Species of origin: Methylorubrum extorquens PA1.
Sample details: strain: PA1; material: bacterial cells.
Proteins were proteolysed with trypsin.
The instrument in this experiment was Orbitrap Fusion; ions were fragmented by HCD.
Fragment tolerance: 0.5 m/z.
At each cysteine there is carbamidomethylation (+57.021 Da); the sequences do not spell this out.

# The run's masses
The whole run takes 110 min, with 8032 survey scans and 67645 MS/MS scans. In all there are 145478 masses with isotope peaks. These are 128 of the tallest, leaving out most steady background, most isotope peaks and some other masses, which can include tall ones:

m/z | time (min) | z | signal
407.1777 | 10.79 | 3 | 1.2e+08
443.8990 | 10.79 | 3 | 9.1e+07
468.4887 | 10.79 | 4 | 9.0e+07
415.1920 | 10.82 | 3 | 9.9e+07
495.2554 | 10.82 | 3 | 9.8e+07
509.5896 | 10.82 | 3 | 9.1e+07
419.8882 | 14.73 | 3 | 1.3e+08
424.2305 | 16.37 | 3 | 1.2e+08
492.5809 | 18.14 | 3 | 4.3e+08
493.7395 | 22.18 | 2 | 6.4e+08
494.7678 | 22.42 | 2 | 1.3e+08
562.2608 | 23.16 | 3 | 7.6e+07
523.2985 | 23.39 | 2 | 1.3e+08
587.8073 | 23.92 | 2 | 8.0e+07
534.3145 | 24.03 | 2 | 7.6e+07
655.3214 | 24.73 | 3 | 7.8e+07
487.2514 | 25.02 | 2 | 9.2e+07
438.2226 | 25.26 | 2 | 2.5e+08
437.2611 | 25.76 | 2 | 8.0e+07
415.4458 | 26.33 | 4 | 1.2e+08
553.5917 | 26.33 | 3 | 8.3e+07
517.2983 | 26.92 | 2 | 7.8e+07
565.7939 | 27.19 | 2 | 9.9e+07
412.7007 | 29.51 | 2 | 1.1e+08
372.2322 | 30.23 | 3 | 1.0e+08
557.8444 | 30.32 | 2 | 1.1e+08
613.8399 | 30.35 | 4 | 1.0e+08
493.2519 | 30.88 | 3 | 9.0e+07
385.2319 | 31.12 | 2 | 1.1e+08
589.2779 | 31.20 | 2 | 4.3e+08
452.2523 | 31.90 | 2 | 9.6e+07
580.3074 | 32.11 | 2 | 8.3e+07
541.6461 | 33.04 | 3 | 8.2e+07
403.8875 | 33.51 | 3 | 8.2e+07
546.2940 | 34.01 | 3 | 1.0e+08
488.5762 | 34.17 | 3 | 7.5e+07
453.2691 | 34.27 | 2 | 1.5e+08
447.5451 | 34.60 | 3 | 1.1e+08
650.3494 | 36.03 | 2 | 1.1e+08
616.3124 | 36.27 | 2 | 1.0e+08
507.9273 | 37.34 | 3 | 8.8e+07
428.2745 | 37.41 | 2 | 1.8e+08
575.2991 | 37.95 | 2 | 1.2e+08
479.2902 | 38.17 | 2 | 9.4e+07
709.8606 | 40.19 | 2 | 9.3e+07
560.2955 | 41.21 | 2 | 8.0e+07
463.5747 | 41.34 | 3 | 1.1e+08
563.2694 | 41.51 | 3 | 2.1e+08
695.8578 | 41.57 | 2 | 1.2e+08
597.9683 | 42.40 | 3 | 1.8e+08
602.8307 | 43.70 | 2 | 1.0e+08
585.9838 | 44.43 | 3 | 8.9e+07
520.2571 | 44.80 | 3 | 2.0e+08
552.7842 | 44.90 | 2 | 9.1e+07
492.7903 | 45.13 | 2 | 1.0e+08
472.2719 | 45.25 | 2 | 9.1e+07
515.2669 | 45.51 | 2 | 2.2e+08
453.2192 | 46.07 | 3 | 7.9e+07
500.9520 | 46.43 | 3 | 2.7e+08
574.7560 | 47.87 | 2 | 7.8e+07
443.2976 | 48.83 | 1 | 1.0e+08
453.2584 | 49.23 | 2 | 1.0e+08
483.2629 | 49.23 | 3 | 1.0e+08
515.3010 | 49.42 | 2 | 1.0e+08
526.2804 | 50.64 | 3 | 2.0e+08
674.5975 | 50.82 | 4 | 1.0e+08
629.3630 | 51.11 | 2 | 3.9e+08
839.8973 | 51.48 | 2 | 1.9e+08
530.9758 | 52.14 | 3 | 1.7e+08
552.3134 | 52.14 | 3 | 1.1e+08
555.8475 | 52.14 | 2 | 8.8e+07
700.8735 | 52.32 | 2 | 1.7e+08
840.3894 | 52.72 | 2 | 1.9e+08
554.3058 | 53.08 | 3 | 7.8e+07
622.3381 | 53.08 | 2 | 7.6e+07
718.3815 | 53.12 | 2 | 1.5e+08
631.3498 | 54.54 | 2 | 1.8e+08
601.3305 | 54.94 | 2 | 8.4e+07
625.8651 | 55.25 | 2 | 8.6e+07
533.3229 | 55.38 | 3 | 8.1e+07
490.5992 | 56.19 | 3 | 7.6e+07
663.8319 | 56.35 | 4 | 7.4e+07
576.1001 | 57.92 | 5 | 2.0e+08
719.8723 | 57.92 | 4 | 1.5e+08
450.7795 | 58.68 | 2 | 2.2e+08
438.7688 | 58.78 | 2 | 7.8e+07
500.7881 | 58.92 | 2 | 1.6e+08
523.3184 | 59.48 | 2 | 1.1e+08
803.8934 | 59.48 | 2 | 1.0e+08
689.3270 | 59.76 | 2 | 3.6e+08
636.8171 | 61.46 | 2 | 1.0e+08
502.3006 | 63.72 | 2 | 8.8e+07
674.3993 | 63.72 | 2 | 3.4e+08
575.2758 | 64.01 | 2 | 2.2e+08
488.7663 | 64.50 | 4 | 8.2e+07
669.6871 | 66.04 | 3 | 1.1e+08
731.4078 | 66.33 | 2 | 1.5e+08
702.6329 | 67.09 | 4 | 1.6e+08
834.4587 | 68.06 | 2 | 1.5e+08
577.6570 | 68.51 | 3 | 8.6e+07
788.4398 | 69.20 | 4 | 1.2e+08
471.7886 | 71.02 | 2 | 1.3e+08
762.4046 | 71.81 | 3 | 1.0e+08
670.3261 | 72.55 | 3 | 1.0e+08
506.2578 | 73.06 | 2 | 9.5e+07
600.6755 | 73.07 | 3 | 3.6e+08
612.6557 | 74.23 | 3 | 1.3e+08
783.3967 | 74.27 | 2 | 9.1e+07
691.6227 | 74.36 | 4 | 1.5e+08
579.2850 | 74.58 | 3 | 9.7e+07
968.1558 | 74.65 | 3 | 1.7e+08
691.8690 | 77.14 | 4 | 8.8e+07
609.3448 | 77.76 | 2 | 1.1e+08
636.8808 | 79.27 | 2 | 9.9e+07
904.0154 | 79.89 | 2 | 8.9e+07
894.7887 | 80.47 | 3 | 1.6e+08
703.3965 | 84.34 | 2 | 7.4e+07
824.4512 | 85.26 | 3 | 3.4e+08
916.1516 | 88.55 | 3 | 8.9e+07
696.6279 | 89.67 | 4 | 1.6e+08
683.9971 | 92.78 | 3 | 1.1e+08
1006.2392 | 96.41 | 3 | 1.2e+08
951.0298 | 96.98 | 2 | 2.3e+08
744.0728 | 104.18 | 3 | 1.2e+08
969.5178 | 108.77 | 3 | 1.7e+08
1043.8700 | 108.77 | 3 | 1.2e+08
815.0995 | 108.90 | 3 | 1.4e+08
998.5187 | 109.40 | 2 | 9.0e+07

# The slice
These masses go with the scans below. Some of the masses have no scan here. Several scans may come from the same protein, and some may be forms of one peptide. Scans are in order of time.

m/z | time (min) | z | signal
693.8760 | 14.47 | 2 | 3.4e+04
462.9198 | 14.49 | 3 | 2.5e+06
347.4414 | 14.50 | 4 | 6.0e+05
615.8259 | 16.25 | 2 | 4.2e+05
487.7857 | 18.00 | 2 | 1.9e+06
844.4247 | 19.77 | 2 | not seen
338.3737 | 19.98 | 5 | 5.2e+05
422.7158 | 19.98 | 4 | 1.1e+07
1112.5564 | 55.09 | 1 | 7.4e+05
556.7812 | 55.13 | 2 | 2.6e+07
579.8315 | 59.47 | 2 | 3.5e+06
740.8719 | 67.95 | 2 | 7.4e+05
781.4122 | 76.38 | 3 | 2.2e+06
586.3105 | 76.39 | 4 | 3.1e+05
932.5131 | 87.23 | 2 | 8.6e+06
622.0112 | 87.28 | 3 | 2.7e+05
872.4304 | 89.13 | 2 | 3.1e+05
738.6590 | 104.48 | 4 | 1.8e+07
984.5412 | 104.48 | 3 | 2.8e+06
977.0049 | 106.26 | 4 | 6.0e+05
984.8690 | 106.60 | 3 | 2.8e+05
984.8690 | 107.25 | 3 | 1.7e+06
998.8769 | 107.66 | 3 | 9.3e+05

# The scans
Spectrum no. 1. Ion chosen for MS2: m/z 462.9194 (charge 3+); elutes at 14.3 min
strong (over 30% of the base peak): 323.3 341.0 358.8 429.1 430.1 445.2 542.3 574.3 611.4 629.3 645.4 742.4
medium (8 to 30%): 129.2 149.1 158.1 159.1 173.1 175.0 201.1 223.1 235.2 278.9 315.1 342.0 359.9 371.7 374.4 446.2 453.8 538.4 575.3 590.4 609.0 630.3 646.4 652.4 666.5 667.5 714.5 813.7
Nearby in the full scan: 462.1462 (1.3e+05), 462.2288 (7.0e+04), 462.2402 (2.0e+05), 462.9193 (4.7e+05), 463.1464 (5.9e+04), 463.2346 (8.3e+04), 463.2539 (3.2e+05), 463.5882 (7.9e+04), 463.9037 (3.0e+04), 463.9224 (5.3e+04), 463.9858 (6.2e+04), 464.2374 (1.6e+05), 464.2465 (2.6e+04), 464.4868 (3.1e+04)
Putative peptide: RQAADSIAEAAKR - secure, 99%
Protein: Small ribosomal subunit protein uS2 (rpsB, A9W4G3, Methylorubrum extorquens)
Fragment matches: 129.2 -> a1 | 175.0 -> y1 | 323.3 -> y6^2 | 371.7 -> b7^2 | 374.4 -> y3 | 445.2 -> y4 | 446.2 -> y4 M+1 | 542.3 -> b5 | 574.3 -> y5 | 575.3 -> y5 M+1 | 629.3 -> b6 | 630.3 -> b6 M+1 | 645.4 -> y6 | 646.4 -> y6 M+1 | 742.4 -> b7

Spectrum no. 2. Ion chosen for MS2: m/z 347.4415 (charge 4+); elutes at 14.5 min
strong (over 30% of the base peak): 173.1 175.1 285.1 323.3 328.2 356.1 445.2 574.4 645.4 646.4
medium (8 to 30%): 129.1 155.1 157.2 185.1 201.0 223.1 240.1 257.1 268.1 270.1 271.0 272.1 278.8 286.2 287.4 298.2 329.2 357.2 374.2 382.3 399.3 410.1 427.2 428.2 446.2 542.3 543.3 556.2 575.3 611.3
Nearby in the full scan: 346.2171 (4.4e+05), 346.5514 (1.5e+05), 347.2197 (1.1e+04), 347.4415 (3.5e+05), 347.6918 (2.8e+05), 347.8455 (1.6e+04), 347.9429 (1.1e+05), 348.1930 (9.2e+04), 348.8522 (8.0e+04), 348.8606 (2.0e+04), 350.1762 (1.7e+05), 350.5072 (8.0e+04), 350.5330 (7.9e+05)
The same neutral mass as scan 1, at another charge and at about the same time. The peaks in common include scan 1's b5, y1, y3, y4, y5, y6 and y6^2.
Putative peptide: RQAADSIAEAAKR - secure, 99%
Protein: Small ribosomal subunit protein uS2 (rpsB, A9W4G3, Methylorubrum extorquens)
Fragment matches: 129.1 -> a1 | 175.1 -> y1 | 223.1 -> y4^2 | 257.1 -> a2 | 268.1 -> b2-NH3 | 285.1 -> b2 | 323.3 -> y6^2 | 328.2 -> a3 | 356.1 -> b3 | 374.2 -> y3 | 410.1 -> b4-NH3 | 427.2 -> b4 | 445.2 -> y4 | 446.2 -> y4 M+1 | 542.3 -> b5 | 543.3 -> b5 M+1 | 556.2 -> y5-H2O | 574.4 -> y5 | 575.3 -> y5 M+1 | 645.4 -> y6 | 646.4 -> y6 M+1

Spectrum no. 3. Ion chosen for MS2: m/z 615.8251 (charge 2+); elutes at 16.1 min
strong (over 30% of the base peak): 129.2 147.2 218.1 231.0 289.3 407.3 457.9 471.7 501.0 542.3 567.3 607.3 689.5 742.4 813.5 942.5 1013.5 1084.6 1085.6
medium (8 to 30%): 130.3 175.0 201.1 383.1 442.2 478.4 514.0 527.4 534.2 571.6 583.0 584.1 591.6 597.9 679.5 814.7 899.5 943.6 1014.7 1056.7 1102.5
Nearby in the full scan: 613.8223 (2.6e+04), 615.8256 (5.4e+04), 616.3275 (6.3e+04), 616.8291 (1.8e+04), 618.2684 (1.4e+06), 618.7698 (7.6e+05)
Compared with scan 1, the neutral mass is about 156.10 Da lighter. Recurring here: that scan's b5 and b7. Shifted by that mass: scan 1's y3 to 218.1 (y2 here), y4 to 289.3 (y3 here).
Putative peptide: RQAADSIAEAAK - secure, 99%
Protein: Small ribosomal subunit protein uS2 (rpsB, A9W4G3, Methylorubrum extorquens)
Fragment matches: 129.2 -> a1 or y1-H2O | 147.2 -> y1 | 201.1 -> y2-NH3 | 218.1 -> y2 | 289.3 -> y3 | 407.3 -> b8^2 | 542.3 -> b5 | 607.3 -> precursor-H2O^2 | 689.5 -> y7 | 742.4 -> b7 | 813.5 -> b8 | 814.7 -> b8 M+1 | 942.5 -> b9 | 943.6 -> b9 M+1 | 1013.5 -> b10 | 1014.7 -> b10 M+1 | 1056.7 -> y11-H2O or a11 | 1084.6 -> b11 | 1085.6 -> b11 M+1

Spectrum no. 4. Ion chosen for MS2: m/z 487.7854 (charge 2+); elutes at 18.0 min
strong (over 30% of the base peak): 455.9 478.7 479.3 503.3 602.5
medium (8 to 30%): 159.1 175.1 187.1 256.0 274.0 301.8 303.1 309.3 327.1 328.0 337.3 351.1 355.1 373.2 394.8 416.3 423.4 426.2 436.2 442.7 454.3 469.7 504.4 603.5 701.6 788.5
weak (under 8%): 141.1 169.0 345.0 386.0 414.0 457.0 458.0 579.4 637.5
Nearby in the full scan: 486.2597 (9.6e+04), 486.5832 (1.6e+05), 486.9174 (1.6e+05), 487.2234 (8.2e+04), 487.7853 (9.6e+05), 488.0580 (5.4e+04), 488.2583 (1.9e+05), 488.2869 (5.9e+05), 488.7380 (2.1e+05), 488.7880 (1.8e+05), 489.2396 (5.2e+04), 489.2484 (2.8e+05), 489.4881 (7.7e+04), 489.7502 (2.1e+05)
Putative peptide: EGSVVSLKR - secure, 99%
Protein: 1-deoxy-D-xylulose-5-phosphate synthase (dxs, A0AAX3WFW9, Methylorubrum extorquens)
Fragment matches: 159.1 -> a2 | 169.0 -> b2-H2O | 175.1 -> y1 | 187.1 -> b2 | 274.0 -> b3 | 301.8 -> y5^2 | 303.1 -> y2 | 355.1 -> b4-H2O | 373.2 -> b4 | 386.0 -> y7-H2O^2 | 394.8 -> y7^2 | 416.3 -> y3 | 423.4 -> y8^2 | 454.3 -> b5-H2O | 478.7 -> precursor-H2O^2 | 503.3 -> y4 | 504.4 -> y4 M+1 | 602.5 -> y5 | 603.5 -> y5 M+1 | 701.6 -> y6 | 788.5 -> y7

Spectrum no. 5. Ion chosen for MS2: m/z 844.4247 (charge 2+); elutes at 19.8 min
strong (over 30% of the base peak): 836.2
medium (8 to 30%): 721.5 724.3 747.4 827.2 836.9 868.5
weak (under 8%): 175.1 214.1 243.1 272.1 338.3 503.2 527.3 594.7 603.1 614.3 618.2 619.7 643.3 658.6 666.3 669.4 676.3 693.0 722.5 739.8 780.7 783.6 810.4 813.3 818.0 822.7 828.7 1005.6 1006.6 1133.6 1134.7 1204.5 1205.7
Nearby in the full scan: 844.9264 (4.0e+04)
Putative peptide: QLLEAGAHFGHQSHR - secure, 99%
Protein: Small ribosomal subunit protein uS2 (rpsB, A9W4G3, Methylorubrum extorquens)
Fragment matches: 175.1 -> y1 | 214.1 -> a2 | 338.3 -> b3-NH3 | 503.2 -> y8^2 | 603.1 -> y11^2 | 666.3 -> b7-NH3 | 721.5 -> y6 | 722.5 -> y6 M+1 | 724.3 -> y13^2 | 780.7 -> y14^2 | 868.5 -> y7 | 1005.6 -> y8 | 1204.5 -> y11

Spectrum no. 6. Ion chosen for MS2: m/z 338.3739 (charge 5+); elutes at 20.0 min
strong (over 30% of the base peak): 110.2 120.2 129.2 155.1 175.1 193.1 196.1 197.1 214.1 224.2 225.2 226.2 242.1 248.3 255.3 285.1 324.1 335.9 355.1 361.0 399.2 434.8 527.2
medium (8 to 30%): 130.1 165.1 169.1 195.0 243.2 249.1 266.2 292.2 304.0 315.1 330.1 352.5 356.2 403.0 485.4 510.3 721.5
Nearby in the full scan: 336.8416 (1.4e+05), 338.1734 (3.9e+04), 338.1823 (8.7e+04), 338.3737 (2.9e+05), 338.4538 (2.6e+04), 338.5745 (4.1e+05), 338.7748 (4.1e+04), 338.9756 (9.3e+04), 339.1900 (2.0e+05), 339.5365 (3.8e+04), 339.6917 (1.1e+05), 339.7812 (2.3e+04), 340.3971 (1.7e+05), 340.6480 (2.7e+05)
Putative peptide: QLLEAGAHFGHQSHR - secure, 99%
Protein: Small ribosomal subunit protein uS2 (rpsB, A9W4G3, Methylorubrum extorquens)
Fragment matches: 110.2 -> H immonium | 120.2 -> F immonium | 175.1 -> y1 | 214.1 -> a2 | 242.1 -> b2 | 335.9 -> y8^3 | 355.1 -> b3 | 399.2 -> y3 | 434.8 -> y7^2 | 510.3 -> y4-NH3 | 527.2 -> y4 | 721.5 -> y6

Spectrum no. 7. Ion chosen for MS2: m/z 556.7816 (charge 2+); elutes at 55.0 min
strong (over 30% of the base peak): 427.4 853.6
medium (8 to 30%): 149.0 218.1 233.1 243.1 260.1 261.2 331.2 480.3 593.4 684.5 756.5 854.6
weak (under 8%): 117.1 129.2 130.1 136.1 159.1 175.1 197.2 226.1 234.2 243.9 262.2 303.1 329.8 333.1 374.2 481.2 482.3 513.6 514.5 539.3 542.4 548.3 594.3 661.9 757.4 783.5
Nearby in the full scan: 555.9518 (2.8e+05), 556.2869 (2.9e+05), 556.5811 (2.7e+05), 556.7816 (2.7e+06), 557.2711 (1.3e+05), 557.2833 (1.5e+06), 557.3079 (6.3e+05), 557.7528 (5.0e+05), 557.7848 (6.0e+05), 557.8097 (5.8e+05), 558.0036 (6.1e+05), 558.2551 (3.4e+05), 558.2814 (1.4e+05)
Putative peptide: MQPYIFGTR - secure, 99%
Protein: Small ribosomal subunit protein uS2 (rpsB, A9W4G3, Methylorubrum extorquens)
Fragment matches: 136.1 -> Y immonium | 175.1 -> y1 | 243.1 -> b2-NH3 | 260.1 -> b2 | 427.4 -> y7^2 | 480.3 -> y4 | 481.2 -> y4 M+1 | 593.4 -> y5 | 594.3 -> y5 M+1 | 756.5 -> y6 | 757.4 -> y6 M+1 | 853.6 -> y7 | 854.6 -> y7 M+1

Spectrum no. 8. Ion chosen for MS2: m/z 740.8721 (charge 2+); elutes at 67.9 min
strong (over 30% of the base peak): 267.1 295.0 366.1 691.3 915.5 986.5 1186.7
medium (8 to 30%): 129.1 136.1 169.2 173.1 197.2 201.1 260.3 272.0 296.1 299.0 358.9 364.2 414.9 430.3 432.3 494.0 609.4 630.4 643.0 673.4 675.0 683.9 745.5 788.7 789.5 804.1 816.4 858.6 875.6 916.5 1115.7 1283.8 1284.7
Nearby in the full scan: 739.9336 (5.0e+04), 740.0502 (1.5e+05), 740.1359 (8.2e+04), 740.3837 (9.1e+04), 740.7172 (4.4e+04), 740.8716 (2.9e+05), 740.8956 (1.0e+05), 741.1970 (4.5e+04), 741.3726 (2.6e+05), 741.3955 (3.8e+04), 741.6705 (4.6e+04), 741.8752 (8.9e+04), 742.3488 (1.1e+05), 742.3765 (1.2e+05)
Putative peptide: MYAEAGLDAEGILK - secure, 99%
Protein: 1-deoxy-D-xylulose-5-phosphate synthase (dxs, A0AAX3WFW9, Methylorubrum extorquens)
Fragment matches: 129.1 -> y1-H2O | 136.1 -> Y immonium | 260.3 -> y2 | 267.1 -> a2 | 295.0 -> b2 | 366.1 -> b3 | 430.3 -> y4 | 494.0 -> y10^2 | 630.4 -> y6 | 745.5 -> y7 | 858.6 -> y8 | 915.5 -> y9 | 916.5 -> y9 M+1 | 986.5 -> y10 | 1115.7 -> y11 | 1186.7 -> y12

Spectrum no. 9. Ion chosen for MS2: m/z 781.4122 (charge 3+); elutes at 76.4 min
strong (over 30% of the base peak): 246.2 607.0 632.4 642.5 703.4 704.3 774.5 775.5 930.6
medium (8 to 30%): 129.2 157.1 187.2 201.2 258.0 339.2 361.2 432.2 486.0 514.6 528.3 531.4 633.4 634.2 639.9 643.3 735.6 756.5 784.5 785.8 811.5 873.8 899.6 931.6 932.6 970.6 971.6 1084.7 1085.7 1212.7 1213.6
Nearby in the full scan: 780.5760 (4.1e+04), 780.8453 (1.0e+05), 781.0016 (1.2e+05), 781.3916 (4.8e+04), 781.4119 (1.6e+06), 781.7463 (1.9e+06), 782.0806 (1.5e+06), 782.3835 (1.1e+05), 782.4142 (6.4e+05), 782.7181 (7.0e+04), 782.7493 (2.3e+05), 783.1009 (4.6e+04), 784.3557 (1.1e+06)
Putative peptide: LSEALKAADALEAEGVAATVADAR - secure, 99%
Protein: 1-deoxy-D-xylulose-5-phosphate synthase (dxs, A0AAX3WFW9, Methylorubrum extorquens)
Fragment matches: 157.1 -> y1-H2O | 201.2 -> b2 | 246.2 -> y2 | 361.2 -> y3 | 432.2 -> y4 | 486.0 -> b10^2 | 531.4 -> y5 | 607.0 -> b12^2 | 632.4 -> y6 | 633.4 -> y6 M+1 | 642.5 -> b13^2 or b6 | 703.4 -> y7 | 704.3 -> y7 M+1 | 735.6 -> b15^2 | 756.5 -> y8-H2O or a8 | 774.5 -> y8 | 775.5 -> y8 M+1 | 784.5 -> b8 | 811.5 -> b17-H2O^2 | 899.6 -> b9 | 930.6 -> y10 | 931.6 -> y10 M+1 | 970.6 -> b10 | 1084.7 -> b23^2 | 1212.7 -> b12 | 1213.6 -> b12 M+1

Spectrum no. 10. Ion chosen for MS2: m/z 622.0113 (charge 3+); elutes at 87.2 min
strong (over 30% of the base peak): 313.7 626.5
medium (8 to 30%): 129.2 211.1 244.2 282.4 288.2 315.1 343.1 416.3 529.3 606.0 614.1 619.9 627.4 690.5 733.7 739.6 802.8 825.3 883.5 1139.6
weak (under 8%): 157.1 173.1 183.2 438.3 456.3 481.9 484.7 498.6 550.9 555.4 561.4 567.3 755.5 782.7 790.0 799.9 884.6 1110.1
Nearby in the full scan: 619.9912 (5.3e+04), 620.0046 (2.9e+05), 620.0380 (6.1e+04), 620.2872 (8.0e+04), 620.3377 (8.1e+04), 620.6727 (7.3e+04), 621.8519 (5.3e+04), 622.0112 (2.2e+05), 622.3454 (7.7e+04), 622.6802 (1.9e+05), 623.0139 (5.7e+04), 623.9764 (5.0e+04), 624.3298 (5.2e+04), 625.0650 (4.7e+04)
Putative peptide: GEGVGIELPETGVPLAIGR - secure, 99%
Protein: 1-deoxy-D-xylulose-5-phosphate synthase (dxs, A0AAX3WFW9, Methylorubrum extorquens)
Fragment matches: 157.1 -> y1-H2O | 173.1 -> y3^2 | 244.2 -> b3 | 313.7 -> y6^2 | 315.1 -> a4 | 343.1 -> b4 | 416.3 -> y4 | 529.3 -> y5 | 555.4 -> y11^2 | 561.4 -> b12-H2O^2 | 619.9 -> b13^2 | 626.5 -> y6 | 627.4 -> y6 M+1 | 755.5 -> b8 | 782.7 -> y8 | 883.5 -> y9 | 884.6 -> y9 M+1 | 1139.6 -> b12

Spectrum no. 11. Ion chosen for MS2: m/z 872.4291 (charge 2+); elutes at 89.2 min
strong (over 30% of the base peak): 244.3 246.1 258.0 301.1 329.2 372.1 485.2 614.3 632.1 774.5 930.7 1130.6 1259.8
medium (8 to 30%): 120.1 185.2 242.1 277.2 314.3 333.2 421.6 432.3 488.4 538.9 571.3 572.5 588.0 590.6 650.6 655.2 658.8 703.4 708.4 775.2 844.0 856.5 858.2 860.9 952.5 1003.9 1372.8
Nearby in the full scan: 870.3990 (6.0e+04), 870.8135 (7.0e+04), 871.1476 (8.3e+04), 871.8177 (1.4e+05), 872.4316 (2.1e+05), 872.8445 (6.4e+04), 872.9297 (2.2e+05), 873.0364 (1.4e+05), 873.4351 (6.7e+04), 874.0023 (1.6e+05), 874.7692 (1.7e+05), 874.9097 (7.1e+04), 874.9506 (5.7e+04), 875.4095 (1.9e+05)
Compared with scan 9, this peptide measures about 598.37 Da lighter. Shared peaks include scan 9's y2, y4, y6, y7, y8 and y10. Moved by the same mass: that scan's b9 to 301.1 (b3 here), b10 to 372.1 (b4 here), b12 to 614.3 (b6 here).
Putative peptide: [+43.0058]-AADALEAEGVAATVADAR - probable, 90%
Protein: 1-deoxy-D-xylulose-5-phosphate synthase (dxs, A0AAX3WFW9, Methylorubrum extorquens)
Fragment matches: 246.1 -> y2 | 301.1 -> b3 | 372.1 -> b4 | 432.3 -> y4 | 485.2 -> b5 | 614.3 -> b6 | 632.1 -> y6 | 703.4 -> y7 | 774.5 -> y8 | 856.5 -> y9-NH3 | 930.7 -> y10 | 952.5 -> b10-H2O | 1130.6 -> y12 | 1259.8 -> y13 | 1372.8 -> y14

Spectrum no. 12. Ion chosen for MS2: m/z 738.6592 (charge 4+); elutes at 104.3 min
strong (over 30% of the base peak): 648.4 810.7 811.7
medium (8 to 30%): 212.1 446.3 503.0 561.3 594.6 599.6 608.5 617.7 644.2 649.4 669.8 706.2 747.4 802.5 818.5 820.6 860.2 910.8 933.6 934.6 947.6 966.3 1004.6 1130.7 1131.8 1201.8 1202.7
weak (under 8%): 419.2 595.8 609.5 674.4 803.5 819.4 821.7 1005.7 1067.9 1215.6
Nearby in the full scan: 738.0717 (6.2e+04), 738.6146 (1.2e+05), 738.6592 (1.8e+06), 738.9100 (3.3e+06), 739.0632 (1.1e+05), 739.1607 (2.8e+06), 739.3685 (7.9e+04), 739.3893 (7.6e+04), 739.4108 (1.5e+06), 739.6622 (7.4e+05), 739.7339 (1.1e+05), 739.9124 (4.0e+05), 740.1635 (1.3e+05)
Putative peptide: NNIHIIDLAQTVPALHAALQAVSDTVAR - secure, 99%
Protein: Small ribosomal subunit protein uS2 (rpsB, A9W4G3, Methylorubrum extorquens)
Fragment matches: 212.1 -> b2-NH3 | 446.3 -> y4 | 503.0 -> b9^2 | 561.3 -> y5 | 617.7 -> b11^2 | 648.4 -> y6 | 649.4 -> y6 M+1 | 669.8 -> b19^3 or y13^2 | 747.4 -> y7 | 802.5 -> b7-H2O | 810.7 -> y16^2 | 818.5 -> y8 | 819.4 -> y8 M+1 | 820.6 -> b7 | 821.7 -> b7 M+1 | 860.2 -> y17^2 | 910.8 -> y18^2 | 933.6 -> b8 | 934.6 -> b8 M+1 | 1004.6 -> b9 | 1005.7 -> b9 M+1 | 1067.9 -> b20^2 | 1130.7 -> y11 | 1201.8 -> y12 | 1202.7 -> y12 M+1 | 1215.6 -> b11-H2O

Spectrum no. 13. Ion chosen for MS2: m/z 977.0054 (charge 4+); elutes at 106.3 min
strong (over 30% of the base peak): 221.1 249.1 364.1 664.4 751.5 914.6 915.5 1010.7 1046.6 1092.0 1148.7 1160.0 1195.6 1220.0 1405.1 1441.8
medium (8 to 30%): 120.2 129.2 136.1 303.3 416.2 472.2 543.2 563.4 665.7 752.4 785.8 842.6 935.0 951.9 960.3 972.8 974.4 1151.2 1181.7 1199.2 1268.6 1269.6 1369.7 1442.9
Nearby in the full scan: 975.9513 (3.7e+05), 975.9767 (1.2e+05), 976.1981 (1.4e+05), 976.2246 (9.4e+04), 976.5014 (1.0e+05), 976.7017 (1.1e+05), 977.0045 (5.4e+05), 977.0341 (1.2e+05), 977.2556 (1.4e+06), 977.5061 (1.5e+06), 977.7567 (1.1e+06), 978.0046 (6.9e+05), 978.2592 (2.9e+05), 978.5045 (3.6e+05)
Putative peptide: TFDVGIAEQHAVTFAGGLATEGYKPFVAIYSTFLQR - secure, 99%
Protein: 1-deoxy-D-xylulose-5-phosphate synthase (dxs, A0AAX3WFW9, Methylorubrum extorquens)
Fragment matches: 120.2 -> F immonium | 136.1 -> Y immonium | 221.1 -> a2 | 249.1 -> b2 | 303.3 -> y2 | 364.1 -> b3 | 416.2 -> y3 | 563.4 -> y4 | 664.4 -> y5 | 751.5 -> y6 | 752.4 -> y6 M+1 | 842.6 -> b17-H2O^2 | 914.6 -> y7 | 915.5 -> y7 M+1 | 960.3 -> b28^3 or y16^2 | 972.8 -> precursor-H2O^4 | 1010.7 -> y17^2 | 1092.0 -> y30^3 | 1148.7 -> y32^3 | 1160.0 -> y21^2 | 1181.7 -> y33^3 | 1195.6 -> y22^2 | 1220.0 -> y34^3 | 1268.6 -> b12 or y23^2 | 1369.7 -> b13 | 1441.8 -> y12 | 1442.9 -> y12 M+1

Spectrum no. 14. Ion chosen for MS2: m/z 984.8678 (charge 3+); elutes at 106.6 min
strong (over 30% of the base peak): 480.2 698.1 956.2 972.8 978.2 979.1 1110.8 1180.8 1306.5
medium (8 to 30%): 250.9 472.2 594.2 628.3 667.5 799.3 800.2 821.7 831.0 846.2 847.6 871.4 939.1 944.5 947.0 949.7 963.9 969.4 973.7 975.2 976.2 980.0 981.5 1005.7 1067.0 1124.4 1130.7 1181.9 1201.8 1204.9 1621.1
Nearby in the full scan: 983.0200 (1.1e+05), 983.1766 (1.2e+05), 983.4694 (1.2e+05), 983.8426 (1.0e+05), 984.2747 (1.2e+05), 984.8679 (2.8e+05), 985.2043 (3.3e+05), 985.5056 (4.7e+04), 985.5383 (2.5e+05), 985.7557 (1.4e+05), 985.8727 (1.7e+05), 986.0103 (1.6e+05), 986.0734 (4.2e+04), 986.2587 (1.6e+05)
Putative peptide: NN[+0.9840]IHIIDLAQTVPALHAALQAVSDTVAR - outside chance, 30%; or N[+0.9840]NIHIIDLAQTVPALHAALQAVSDTVAR - outside chance, 20%
Localization is not certain.
Protein: Small ribosomal subunit protein uS2 (rpsB, A9W4G3, Methylorubrum extorquens), if the peptide is right
Fragment matches (best match): 480.2 -> b4 | 667.5 -> b12^2 | 799.3 -> b15-H2O^2 | 821.7 -> b7 | 979.1 -> precursor-H2O^3 | 1005.7 -> b9 | 1067.0 -> y21^2 | 1124.4 -> y22^2 | 1130.7 -> y11 | 1180.8 -> y23^2 | 1201.8 -> y12

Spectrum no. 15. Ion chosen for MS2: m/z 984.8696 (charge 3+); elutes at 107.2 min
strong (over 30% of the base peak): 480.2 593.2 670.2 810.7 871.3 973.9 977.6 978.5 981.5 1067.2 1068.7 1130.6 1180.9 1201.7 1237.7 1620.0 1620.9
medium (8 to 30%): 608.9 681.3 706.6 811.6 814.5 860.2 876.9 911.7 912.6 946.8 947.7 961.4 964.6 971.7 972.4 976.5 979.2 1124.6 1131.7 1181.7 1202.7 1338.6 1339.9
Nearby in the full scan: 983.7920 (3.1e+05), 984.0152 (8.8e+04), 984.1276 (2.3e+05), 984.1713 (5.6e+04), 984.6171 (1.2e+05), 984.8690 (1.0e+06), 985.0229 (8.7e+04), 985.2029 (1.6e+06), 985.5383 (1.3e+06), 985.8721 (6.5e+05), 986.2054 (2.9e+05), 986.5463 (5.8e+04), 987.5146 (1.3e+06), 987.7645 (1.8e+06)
Putative peptide: NNIHIIDLAQTVPALHAALQ[+0.9840]AVSDTVAR - outside chance, 30%; or NN[+0.9840]IHIIDLAQTVPALHAALQAVSDTVAR - outside chance, 20%; or NNIHIIDLAQ[+0.9840]TVPALHAALQAVSDTVAR - outside chance, 15%; or N[+0.9840]NIHIIDLAQTVPALHAALQAVSDTVAR - outside chance, 10%
Localization is not certain.
Protein: Small ribosomal subunit protein uS2 (rpsB, A9W4G3, Methylorubrum extorquens), if the peptide is right
Fragment matches (best match): 810.7 -> y16^2 | 871.3 -> y25^3 | 979.2 -> precursor-H2O^3 | 1067.2 -> y21^2 | 1124.6 -> y22^2 | 1180.9 -> y23^2 | 1237.7 -> y24^2 | 1339.9 -> y13 | 1620.9 -> y16

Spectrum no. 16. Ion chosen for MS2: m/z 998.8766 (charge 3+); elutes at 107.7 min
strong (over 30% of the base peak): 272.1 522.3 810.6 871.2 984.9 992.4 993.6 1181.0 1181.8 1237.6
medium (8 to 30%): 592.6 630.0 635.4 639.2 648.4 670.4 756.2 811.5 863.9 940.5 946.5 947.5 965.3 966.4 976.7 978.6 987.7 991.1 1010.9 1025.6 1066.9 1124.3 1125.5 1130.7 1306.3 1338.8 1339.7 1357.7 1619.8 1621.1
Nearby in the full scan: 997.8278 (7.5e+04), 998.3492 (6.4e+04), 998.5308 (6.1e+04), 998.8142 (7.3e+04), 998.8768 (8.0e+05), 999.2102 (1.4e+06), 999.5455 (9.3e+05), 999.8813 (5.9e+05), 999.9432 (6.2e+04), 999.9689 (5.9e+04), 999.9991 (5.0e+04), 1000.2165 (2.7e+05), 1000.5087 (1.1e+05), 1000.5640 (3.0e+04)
Putative peptide: [+43.0058]-NNIHIIDLAQTVPALHAALQAVSDTVAR - outside chance, 35%
Protein: Small ribosomal subunit protein uS2 (rpsB, A9W4G3, Methylorubrum extorquens), if the peptide is right
Fragment matches: 272.1 -> b2 | 522.3 -> b4 | 635.4 -> b5 | 639.2 -> b11^2 | 648.4 -> y6 | 810.6 -> y16^2 | 871.2 -> y25^3 | 946.5 -> y9 | 976.7 -> b8 | 1066.9 -> y21^2 | 1124.3 -> y22^2 | 1130.7 -> y11 | 1181.0 -> y23^2 | 1237.6 -> y24^2 | 1338.8 -> y13 | 1357.7 -> b12-H2O | 1619.8 -> y16

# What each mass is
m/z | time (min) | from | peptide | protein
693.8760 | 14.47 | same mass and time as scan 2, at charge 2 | RQAADSIAEAAKR | rpsB
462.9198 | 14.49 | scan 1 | RQAADSIAEAAKR | rpsB
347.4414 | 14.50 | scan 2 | RQAADSIAEAAKR | rpsB
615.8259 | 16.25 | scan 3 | RQAADSIAEAAK | rpsB
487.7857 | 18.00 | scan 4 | EGSVVSLKR | dxs
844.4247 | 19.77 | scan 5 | QLLEAGAHFGHQSHR | rpsB
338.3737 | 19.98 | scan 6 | QLLEAGAHFGHQSHR | rpsB
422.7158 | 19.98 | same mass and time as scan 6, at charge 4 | QLLEAGAHFGHQSHR | rpsB
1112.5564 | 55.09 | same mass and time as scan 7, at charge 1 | MQPYIFGTR | rpsB
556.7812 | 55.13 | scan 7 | MQPYIFGTR | rpsB
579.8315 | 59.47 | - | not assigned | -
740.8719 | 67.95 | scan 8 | MYAEAGLDAEGILK | dxs
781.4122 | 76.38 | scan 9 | LSEALKAADALEAEGVAATVADAR | dxs
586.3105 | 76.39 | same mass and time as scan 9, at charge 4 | LSEALKAADALEAEGVAATVADAR | dxs
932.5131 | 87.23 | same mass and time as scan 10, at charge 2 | GEGVGIELPETGVPLAIGR | dxs
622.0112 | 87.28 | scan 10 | GEGVGIELPETGVPLAIGR | dxs
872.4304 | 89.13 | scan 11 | [+43.0058]-AADALEAEGVAATVADAR | dxs
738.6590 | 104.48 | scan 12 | NNIHIIDLAQTVPALHAALQAVSDTVAR | rpsB
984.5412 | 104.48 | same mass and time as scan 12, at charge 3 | NNIHIIDLAQTVPALHAALQAVSDTVAR | rpsB
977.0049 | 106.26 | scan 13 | TFDVGIAEQHAVTFAGGLATEGYKPFVAIYSTFLQR | dxs
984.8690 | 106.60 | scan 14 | NN[+0.9840]IHIIDLAQTVPALHAALQAVSDTVAR (only a guess) | rpsB, if the peptide is right
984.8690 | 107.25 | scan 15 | NNIHIIDLAQTVPALHAALQ[+0.9840]AVSDTVAR (only a guess) | rpsB, if the peptide is right
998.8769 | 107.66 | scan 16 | [+43.0058]-NNIHIIDLAQTVPALHAALQAVSDTVAR (only a guess) | rpsB, if the peptide is right

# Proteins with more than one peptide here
- Scans 1, 2, 3, 5, 6, 7 and 12: 5 peptides of Small ribosomal subunit protein uS2 (rpsB, A9W4G3, Methylorubrum extorquens). These scans cover residues 9-23, 28-64 and 75-87 of its 355 residues. Scans 14, 15 and 16 may belong here too.
- Scans 4, 8, 9, 10, 11 and 13: 6 peptides of 1-deoxy-D-xylulose-5-phosphate synthase (dxs, A0AAX3WFW9, Methylorubrum extorquens). These scans cover residues 375-410, 491-509, 530-553, 623-636 and 650-658 of its 658 residues.